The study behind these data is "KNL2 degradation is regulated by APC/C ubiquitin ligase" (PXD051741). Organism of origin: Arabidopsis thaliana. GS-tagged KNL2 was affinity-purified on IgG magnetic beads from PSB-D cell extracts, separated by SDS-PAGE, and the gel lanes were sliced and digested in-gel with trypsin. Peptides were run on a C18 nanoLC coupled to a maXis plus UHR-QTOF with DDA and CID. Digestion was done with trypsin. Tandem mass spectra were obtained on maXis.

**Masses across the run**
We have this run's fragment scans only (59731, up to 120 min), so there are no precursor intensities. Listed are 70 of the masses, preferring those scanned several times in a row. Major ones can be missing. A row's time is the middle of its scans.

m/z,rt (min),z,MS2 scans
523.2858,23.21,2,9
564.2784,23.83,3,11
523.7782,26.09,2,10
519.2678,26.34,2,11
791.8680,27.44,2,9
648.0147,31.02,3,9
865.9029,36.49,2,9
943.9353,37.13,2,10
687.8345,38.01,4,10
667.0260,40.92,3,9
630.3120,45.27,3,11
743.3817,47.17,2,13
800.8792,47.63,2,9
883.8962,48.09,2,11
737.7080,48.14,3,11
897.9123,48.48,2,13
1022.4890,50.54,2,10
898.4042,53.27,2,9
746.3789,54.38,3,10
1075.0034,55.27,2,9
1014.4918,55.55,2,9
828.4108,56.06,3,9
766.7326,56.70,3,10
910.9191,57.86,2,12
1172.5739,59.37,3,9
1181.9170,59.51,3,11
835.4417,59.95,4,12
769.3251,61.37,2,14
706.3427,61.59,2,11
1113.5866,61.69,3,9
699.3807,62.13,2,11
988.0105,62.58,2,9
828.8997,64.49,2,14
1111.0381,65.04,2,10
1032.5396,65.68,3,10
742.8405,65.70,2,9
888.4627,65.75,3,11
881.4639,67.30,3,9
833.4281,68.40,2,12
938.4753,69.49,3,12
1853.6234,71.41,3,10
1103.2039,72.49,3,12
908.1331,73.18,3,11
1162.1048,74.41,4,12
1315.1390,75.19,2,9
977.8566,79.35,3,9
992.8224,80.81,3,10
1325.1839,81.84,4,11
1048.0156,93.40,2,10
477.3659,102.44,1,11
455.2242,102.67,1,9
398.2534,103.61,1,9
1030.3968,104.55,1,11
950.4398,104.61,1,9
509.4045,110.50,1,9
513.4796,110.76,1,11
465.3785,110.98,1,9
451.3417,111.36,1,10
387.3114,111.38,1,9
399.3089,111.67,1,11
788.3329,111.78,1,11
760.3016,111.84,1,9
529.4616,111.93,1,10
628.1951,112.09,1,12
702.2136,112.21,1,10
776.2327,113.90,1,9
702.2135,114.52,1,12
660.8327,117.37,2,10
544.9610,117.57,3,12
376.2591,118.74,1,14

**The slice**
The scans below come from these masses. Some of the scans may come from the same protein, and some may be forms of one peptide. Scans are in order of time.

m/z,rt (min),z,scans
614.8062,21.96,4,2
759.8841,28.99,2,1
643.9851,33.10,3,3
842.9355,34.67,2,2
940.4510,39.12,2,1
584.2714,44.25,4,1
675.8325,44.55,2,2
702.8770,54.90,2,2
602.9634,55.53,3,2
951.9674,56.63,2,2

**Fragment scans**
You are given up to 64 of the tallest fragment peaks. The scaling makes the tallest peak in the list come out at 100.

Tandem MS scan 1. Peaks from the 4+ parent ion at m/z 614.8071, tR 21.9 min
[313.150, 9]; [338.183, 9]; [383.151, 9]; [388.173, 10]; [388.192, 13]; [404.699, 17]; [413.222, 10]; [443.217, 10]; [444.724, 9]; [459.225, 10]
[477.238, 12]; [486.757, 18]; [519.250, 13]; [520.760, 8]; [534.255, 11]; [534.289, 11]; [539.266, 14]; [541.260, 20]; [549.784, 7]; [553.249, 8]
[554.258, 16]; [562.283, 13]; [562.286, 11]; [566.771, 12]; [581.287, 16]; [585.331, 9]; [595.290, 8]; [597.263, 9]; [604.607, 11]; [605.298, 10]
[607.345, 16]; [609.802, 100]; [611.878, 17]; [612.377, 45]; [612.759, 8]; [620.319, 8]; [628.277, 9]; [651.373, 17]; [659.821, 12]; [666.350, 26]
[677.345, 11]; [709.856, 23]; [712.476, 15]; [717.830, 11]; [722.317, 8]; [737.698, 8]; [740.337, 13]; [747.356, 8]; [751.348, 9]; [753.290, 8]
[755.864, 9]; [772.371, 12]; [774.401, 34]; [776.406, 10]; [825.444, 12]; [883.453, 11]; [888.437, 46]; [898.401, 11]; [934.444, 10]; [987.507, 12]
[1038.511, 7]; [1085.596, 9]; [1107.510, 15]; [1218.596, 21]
Best candidate: NITVHGGSSNASIGSSVNPGKEESK
Estimated confidence: very likely
From: AUGMIN subunit 5 (AUG5, Q9FMB4)
Fragment matches:
int(TVH)	338.183
y_8 2+	444.724
int(PGKEE)	541.260
b_12-H2O 2+	554.258
y_11 2+	581.287
b_6-NH3	605.298
y_12 2+	609.802
y_5	620.319
y_13 2+	666.350
y_6	677.345
y_14 2+	709.856
y_7	774.401
y_8	888.437
y_9	987.507
b_11	1038.511
b_12-H2O	1107.510
y_12	1218.596

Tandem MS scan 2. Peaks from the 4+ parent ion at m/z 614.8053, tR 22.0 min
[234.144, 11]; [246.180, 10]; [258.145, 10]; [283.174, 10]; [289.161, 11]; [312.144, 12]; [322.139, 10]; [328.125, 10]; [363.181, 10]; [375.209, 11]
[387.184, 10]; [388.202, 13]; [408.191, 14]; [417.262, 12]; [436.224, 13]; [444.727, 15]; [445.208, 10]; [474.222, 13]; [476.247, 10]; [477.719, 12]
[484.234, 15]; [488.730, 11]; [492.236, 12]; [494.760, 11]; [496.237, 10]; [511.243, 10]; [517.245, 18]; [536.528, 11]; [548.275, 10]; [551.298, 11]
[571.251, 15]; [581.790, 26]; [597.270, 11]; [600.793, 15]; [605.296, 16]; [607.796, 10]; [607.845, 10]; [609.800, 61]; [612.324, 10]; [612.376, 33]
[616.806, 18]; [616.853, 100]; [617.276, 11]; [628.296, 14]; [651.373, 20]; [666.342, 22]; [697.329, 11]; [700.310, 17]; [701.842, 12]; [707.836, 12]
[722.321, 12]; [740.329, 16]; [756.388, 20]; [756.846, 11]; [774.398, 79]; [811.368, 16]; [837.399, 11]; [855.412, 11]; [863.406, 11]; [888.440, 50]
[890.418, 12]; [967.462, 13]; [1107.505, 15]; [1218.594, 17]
Same precursor as scan 1 and at about the same time. The peaks in common include that scan's y_7, y_8, y_8 2+, y_12, y_12 2+ and y_13 2+.
Best candidate: NITVHGGSSNASIGSSVNPGKEESK
Estimated confidence: very likely
From: AUGMIN subunit 5 (AUG5, Q9FMB4)
Fragment matches:
y_2	234.144
int(SIG)	258.145
int(PGK)	283.174
y_3	363.181
int(KEE)	387.184
y_8 2+	444.727
y_4-H2O	474.222
b_10 2+	484.234
y_4	492.236
b_11-NH3 2+	511.243
b_5-NH3	548.275
y_12-H2O 2+	600.793
b_6-NH3	605.296
y_12 2+	609.800
int(PGKEES)	628.296
y_13 2+	666.342
y_7-H2O	756.388
y_7	774.398
y_17-NH3 2+	837.399
y_8	888.440
b_10	967.462
b_12-H2O	1107.505
y_12	1218.594

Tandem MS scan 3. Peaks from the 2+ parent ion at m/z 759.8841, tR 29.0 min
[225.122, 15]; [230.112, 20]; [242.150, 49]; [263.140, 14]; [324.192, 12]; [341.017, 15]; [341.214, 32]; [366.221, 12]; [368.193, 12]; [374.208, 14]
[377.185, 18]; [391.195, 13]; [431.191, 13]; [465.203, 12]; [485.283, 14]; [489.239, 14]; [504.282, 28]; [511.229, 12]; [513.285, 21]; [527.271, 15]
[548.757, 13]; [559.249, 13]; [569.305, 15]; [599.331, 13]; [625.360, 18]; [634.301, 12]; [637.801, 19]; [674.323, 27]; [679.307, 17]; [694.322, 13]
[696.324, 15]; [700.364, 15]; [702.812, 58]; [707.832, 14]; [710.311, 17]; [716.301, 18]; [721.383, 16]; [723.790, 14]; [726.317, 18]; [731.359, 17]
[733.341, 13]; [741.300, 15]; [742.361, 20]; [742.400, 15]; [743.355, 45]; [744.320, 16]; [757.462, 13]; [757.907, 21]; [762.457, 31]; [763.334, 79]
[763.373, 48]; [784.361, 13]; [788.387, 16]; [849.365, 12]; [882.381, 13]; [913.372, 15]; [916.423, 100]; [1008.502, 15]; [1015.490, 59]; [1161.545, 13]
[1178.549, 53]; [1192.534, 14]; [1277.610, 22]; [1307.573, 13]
Best candidate: LQVYVNQANDAQR
Estimated confidence: near certain
From: AUGMIN subunit 5 (AUG5, Q9FMB4)
Fragment matches:
b_2-NH3	225.122
b_2	242.150
b_3-NH3	324.192
b_3	341.214
y_3	374.208
int(QVY)	391.195
y_4	489.239
b_4	504.282
y_6	674.323
b_6-NH3	700.364
y_7-H2O	784.361
y_8	916.423
y_9	1015.490
y_10-NH3	1161.545
y_10	1178.549
y_11	1277.610

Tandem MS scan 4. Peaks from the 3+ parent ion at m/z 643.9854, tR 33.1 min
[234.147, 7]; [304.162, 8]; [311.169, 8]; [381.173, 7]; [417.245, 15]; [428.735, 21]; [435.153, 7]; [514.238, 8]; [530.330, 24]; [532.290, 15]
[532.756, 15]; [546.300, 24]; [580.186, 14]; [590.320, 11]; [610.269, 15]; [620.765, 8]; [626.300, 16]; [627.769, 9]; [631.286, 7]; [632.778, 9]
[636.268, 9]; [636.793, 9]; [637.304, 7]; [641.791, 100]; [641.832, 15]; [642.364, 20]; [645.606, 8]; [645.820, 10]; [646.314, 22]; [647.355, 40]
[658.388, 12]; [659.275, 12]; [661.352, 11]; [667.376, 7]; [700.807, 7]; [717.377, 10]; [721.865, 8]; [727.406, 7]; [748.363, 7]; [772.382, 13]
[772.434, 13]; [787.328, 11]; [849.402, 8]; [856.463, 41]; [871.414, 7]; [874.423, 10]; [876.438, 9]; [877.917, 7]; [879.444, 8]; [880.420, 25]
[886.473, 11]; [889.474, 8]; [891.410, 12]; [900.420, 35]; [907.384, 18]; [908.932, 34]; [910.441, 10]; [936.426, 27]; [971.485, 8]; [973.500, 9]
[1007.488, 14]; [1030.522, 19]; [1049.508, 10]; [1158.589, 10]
Best candidate: IGTDTHFQGSNNQLLER
Estimated confidence: near certain
From: AUGMIN subunit 5 (AUG5, Q9FMB4)
Fragment matches:
y_2	304.162
y_3	417.245
int(THFQ)	514.238
y_4	530.330
y_5	658.388
b_13 2+	700.807
y_12 2+	721.865
y_13 2+	772.382
y_6	772.434
y_15-H2O 2+	871.414
y_15 2+	880.420
y_7	886.473
b_8	900.420
y_16 2+	908.932
y_8	973.500
y_9	1030.522
y_10	1158.589

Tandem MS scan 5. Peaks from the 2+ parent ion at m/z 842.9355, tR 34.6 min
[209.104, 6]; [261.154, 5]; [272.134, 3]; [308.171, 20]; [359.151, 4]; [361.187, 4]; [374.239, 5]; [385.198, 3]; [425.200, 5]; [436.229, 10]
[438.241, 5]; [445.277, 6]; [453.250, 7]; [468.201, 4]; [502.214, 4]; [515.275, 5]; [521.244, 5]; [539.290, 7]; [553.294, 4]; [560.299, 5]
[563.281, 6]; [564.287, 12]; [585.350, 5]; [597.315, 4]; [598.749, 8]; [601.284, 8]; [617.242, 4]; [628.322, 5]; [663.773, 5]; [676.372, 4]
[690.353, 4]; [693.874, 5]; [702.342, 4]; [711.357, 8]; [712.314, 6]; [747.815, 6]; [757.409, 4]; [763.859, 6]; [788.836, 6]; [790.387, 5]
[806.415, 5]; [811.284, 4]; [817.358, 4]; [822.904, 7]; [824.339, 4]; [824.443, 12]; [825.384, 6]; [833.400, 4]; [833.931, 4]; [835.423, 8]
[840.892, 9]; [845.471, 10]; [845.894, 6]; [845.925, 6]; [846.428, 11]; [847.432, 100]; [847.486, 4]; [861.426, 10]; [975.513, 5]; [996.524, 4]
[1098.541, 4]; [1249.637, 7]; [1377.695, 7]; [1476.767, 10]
Best candidate: AHVQQFLATEDALNK
Estimated confidence: near certain
From: AUGMIN subunit 5 (AUG5, Q9FMB4)
Fragment matches:
b_2	209.104
y_2	261.154
b_3	308.171
y_3	374.239
b_4	436.229
y_4	445.277
y_5	560.299
b_10 2+	563.281
b_5	564.287
b_6	711.357
y_7	790.387
b_7-H2O	806.415
b_7	824.443
parent-H2O 2+	833.931
y_8	861.426
b_9	996.524
y_11	1249.637
y_12	1377.695
y_13	1476.767

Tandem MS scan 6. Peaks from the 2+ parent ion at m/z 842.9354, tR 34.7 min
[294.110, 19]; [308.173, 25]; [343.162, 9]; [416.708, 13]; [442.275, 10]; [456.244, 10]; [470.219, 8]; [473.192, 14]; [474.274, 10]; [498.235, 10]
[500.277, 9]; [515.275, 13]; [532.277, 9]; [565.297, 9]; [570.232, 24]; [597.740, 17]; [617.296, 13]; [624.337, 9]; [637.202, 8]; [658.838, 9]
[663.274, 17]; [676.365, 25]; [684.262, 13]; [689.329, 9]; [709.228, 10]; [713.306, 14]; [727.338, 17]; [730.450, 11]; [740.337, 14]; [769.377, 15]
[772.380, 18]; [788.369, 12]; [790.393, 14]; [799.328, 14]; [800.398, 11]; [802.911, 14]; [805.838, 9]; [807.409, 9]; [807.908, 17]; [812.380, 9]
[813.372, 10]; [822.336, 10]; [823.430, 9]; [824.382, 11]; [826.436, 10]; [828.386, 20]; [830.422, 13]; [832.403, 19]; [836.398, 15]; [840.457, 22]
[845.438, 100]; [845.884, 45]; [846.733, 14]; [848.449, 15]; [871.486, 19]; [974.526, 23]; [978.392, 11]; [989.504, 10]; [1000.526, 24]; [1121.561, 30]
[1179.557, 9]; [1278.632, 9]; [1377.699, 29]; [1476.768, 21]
Same precursor as scan 5 and at about the same time. The peaks in common include scan 5's b_3, y_7, y_12 and y_13.
Best candidate: AHVQQFLATEDALNK
Estimated confidence: very likely
From: AUGMIN subunit 5 (AUG5, Q9FMB4)
Fragment matches:
b_3	308.173
y_7-H2O	772.380
y_7	790.393
y_14 2+	807.409
y_14 2+ iso1	807.908
y_9	974.526
y_12	1377.699
y_13	1476.768

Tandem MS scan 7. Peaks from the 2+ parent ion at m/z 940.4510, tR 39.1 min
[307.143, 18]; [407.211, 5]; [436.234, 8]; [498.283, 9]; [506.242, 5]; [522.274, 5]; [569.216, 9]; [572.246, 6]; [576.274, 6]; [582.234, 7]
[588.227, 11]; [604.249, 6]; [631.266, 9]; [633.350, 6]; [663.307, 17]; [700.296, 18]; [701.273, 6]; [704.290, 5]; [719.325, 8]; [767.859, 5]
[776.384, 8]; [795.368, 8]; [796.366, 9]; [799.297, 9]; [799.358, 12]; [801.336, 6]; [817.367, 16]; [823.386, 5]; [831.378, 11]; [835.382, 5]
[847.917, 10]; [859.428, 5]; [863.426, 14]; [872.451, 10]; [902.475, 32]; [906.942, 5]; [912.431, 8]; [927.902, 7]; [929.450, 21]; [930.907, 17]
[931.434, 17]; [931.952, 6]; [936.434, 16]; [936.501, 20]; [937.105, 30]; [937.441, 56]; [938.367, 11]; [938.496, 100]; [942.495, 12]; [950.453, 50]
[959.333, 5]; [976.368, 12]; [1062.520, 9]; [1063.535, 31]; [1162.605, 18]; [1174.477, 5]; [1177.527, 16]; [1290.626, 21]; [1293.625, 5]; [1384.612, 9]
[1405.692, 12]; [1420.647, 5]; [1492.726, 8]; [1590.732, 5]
Best candidate: SVNSSNEVLSSLSANSER
Estimated confidence: near certain
From: AUGMIN subunit 5 (AUG5, Q9FMB4)
Fragment matches:
y_5	576.274
y_6	663.307
b_7-H2O	700.296
b_7-NH3	701.273
y_7	776.384
b_8-H2O	799.358
b_8	817.367
y_8	863.426
b_9-H2O	912.431
y_9	950.453
y_10	1063.535
y_11	1162.605
y_13	1405.692
y_14	1492.726

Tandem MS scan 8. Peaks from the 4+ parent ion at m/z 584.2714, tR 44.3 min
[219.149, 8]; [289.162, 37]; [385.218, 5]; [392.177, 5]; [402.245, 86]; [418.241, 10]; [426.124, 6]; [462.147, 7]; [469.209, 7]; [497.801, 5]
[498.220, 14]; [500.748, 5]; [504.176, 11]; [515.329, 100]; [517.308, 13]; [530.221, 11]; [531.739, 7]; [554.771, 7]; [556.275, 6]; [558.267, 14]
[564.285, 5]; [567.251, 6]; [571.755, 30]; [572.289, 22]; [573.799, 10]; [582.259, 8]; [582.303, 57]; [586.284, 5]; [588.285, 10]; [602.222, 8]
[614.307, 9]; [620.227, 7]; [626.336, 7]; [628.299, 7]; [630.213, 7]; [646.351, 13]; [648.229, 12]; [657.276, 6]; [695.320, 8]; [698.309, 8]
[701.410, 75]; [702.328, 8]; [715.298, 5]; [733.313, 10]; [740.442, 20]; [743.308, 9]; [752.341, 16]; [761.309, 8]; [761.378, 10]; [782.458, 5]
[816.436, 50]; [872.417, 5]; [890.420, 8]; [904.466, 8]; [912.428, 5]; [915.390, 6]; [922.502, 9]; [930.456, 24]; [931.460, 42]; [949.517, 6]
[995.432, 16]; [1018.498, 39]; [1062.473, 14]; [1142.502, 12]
Best candidate: QKDNPDYAFLFGGEGHGYYR
Estimated confidence: very likely
From: SUPPRESSOR-OF-WHITE-APRICOT/SURP RNA-binding domain containing protein 1 (SWAP1, O49570)
Fragment matches:
b_4-NH3	469.209
y_9 2+	498.220
y_4	558.267
y_10 2+	571.755
y_11 2+	628.299
y_5	695.320
b_6	698.309
y_6	752.341
b_8-NH3	915.390
y_9	995.432
y_10	1142.502

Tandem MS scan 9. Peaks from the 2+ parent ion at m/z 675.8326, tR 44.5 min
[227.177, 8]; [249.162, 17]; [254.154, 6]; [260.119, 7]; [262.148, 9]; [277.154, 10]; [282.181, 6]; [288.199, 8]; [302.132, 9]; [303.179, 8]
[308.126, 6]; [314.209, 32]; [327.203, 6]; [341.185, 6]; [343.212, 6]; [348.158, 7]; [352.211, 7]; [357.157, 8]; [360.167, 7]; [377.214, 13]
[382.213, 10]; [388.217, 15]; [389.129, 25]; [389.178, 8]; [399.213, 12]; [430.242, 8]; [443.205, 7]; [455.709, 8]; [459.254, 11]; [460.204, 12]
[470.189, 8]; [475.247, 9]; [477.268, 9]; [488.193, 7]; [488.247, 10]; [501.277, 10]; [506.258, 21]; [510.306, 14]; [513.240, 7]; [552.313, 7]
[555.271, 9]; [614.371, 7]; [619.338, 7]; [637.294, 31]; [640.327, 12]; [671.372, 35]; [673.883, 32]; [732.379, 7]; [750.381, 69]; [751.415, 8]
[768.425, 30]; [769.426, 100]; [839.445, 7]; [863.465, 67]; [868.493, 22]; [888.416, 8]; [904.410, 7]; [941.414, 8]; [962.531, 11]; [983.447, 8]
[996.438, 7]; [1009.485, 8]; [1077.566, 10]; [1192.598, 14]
Best candidate: SADDVILMETTR
Estimated confidence: near certain
From: AUGMIN subunit 5 (AUG5, Q9FMB4)
Fragment matches:
y_3	377.214
b_4	389.129
a_5	460.204
b_5-H2O	470.189
b_5	488.193
y_4-H2O	488.247
y_4	506.258
y_5	637.294
y_6-H2O	732.379
y_6	750.381
y_7	863.465
y_8	962.531
y_9	1077.566
y_10	1192.598

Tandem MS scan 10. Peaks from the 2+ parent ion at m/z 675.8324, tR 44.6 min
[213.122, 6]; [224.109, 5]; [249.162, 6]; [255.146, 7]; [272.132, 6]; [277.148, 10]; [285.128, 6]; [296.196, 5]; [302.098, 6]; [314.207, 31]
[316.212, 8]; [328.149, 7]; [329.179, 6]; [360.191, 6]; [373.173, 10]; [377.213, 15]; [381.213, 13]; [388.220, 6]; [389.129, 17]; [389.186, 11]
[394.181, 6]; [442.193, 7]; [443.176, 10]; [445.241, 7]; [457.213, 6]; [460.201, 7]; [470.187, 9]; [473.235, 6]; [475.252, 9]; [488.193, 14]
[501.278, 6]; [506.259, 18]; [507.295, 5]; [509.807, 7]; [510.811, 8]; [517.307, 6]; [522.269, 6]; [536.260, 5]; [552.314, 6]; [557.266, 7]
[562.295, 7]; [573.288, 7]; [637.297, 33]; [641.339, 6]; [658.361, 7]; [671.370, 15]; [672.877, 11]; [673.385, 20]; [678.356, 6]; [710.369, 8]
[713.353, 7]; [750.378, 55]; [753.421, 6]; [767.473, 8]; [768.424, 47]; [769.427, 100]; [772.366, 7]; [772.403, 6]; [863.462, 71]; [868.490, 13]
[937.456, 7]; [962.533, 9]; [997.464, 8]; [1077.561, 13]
The same precursor as scan 9 and at about the same time. Shared peaks include scan 9's b_5, y_3, y_4, y_5, y_6, y_7, y_8 and y_9.
Best candidate: SADDVILMETTR
Estimated confidence: near certain
From: AUGMIN subunit 5 (AUG5, Q9FMB4)
Fragment matches:
int(ADD)	302.098
y_3-NH3	360.191
y_3	377.213
b_4	389.129
a_5	460.201
b_5-H2O	470.187
b_5	488.193
y_4	506.259
y_5	637.297
y_6	750.378
y_7	863.462
y_8	962.533
y_9	1077.561

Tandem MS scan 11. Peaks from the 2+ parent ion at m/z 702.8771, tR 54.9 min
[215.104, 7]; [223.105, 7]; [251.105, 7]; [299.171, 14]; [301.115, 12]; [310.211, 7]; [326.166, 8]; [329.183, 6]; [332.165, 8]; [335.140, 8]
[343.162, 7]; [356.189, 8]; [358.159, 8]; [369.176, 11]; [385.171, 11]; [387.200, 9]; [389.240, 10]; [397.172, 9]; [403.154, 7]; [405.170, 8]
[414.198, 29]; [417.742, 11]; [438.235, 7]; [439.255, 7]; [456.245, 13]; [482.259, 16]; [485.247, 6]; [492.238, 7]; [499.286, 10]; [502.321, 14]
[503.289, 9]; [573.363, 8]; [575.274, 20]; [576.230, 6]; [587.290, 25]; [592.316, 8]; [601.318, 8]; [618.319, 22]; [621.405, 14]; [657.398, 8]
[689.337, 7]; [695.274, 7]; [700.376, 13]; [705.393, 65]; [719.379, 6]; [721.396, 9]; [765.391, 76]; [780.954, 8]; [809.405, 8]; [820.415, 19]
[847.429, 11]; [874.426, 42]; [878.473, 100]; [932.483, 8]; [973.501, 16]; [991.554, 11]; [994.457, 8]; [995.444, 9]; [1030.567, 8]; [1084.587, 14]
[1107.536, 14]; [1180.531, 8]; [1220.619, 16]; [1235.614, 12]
Best candidate: LANDILFDSLQR
Estimated confidence: near certain
From: SUPPRESSOR-OF-WHITE-APRICOT/SURP RNA-binding domain containing protein 1 (SWAP1, O49570)
Fragment matches:
b_3	299.171
int(AND)	301.115
int(SLQ)	329.183
int(NDI)	343.162
b_4-NH3	397.172
b_4	414.198
int(NDIL)	456.245
y_4	503.289
y_5	618.319
y_6	765.391
y_7	878.473
y_8	991.554
y_10	1220.619

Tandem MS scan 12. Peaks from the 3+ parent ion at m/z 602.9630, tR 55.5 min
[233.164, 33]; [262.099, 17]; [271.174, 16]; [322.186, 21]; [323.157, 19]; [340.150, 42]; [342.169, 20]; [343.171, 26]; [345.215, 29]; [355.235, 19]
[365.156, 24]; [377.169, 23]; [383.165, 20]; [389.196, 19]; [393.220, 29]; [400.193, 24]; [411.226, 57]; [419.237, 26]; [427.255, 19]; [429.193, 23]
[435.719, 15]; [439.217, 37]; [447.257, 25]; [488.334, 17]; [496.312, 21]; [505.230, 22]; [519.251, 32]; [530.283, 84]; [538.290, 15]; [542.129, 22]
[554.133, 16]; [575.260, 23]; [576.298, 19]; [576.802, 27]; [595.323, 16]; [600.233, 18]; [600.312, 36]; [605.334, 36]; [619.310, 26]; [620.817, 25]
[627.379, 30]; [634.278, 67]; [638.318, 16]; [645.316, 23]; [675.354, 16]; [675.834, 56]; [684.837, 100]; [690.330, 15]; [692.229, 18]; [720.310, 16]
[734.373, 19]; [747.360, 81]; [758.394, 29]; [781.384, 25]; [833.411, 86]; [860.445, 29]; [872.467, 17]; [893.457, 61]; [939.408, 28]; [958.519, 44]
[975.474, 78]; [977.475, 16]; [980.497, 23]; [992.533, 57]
Best candidate: [Gln->pyro-Glu]-QDLVESGHSLLDHAFR
Estimated confidence: near certain
From: AUGMIN subunit 5 (AUG5, Q9FMB4)
Fragment matches:
y_2	322.186
y_5 2+	323.157
b_3	340.150
y_3	393.220
a_4	411.226
b_4	439.217
y_4	530.283
y_10 2+	576.802
y_5	645.316
y_12-H2O 2+	675.834
y_12 2+	684.837
y_13 2+	734.373
y_6	758.394
y_8	958.519

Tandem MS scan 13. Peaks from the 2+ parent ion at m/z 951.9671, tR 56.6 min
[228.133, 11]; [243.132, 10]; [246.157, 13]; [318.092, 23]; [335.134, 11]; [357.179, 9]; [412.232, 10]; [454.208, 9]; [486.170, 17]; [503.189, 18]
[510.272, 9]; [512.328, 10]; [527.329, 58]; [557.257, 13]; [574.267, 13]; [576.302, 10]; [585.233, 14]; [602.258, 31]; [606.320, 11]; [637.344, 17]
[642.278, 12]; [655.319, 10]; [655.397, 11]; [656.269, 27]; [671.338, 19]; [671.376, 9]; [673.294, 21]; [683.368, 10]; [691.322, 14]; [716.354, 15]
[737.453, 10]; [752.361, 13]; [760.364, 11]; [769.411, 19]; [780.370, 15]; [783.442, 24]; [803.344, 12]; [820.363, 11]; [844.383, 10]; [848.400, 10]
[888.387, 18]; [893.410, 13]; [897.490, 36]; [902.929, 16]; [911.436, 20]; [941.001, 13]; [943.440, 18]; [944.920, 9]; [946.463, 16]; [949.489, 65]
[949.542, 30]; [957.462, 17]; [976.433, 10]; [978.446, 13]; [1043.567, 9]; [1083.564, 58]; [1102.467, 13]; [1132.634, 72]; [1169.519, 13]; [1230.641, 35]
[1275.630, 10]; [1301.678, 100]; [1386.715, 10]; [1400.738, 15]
Best candidate: ANMDAVAFWNQQPLAAR
Estimated confidence: near certain
From: AUGMIN subunit 5 (AUG5, Q9FMB4)
Fragment matches:
y_2	246.157
b_5-NH3	486.170
b_5	503.189
y_5	527.329
a_6	574.267
b_6-NH3	585.233
b_6	602.258
y_6	655.397
b_7-NH3	656.269
b_7	673.294
y_7	783.442
b_8-NH3	803.344
b_8	820.363
y_8	897.490
parent-NH3 2+	943.440
y_9	1083.564
b_10-H2O	1102.467
y_10	1230.641
y_11	1301.678
y_12	1400.738

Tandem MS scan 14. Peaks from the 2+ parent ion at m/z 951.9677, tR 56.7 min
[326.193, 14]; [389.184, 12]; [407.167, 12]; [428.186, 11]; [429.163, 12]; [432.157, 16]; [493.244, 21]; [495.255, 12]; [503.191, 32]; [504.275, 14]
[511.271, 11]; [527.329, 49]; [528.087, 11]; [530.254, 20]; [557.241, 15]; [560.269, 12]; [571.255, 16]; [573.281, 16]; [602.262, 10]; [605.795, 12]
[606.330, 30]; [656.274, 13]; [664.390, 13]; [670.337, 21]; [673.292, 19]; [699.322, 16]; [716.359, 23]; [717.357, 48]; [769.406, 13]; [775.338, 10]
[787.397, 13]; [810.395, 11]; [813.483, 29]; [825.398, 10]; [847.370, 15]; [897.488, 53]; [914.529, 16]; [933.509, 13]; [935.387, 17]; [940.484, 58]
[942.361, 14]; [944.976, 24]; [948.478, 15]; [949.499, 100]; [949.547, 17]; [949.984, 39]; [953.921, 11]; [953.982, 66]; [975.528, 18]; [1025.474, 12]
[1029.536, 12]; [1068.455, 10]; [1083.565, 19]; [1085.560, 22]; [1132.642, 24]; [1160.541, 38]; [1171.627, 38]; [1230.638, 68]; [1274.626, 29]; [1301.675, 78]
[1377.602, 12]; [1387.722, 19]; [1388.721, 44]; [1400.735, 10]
Same precursor as scan 13 and at about the same time. Shared peaks include that scan's b_6, b_7, y_5, y_8, y_9, y_10, y_11 and y_12.
Best candidate: ANMDAVAFWNQQPLAAR
Estimated confidence: very likely
From: AUGMIN subunit 5 (AUG5, Q9FMB4)
Fragment matches:
b_4	432.157
b_5	503.191
y_5	527.329
b_6	602.262
b_7-NH3	656.274
b_7	673.292
y_8	897.488
y_9	1083.565
y_10	1230.638
y_11	1301.675
y_12	1400.735

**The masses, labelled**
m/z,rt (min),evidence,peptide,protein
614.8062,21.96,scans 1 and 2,NITVHGGSSNASIGSSVNPGKEESK,AUG5
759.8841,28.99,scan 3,LQVYVNQANDAQR,AUG5
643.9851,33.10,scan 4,IGTDTHFQGSNNQLLER,AUG5
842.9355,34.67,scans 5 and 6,AHVQQFLATEDALNK,AUG5
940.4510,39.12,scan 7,SVNSSNEVLSSLSANSER,AUG5
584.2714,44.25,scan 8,QKDNPDYAFLFGGEGHGYYR,SWAP1
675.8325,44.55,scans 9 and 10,SADDVILMETTR,AUG5
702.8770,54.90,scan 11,LANDILFDSLQR,SWAP1
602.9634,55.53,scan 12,[Gln->pyro-Glu]-QDLVESGHSLLDHAFR,AUG5
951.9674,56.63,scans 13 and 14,ANMDAVAFWNQQPLAAR,AUG5

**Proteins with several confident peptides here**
- Scans 1, 2, 3, 4, 5, 6, 7, 9, 10, 12, 13 and 14: 8 peptides of AUGMIN subunit 5 (AUG5, Q9FMB4). These scans cover residues 75-99, 200-230, 242-253, 383-399, 402-416, 525-541 and 686-701 of its 796 residues.
- Scans 8 and 11: 2 peptides of SUPPRESSOR-OF-WHITE-APRICOT/SURP RNA-binding domain containing protein 1 (SWAP1, O49570). These scans cover residues 152-171 and 329-340 of its 650 residues.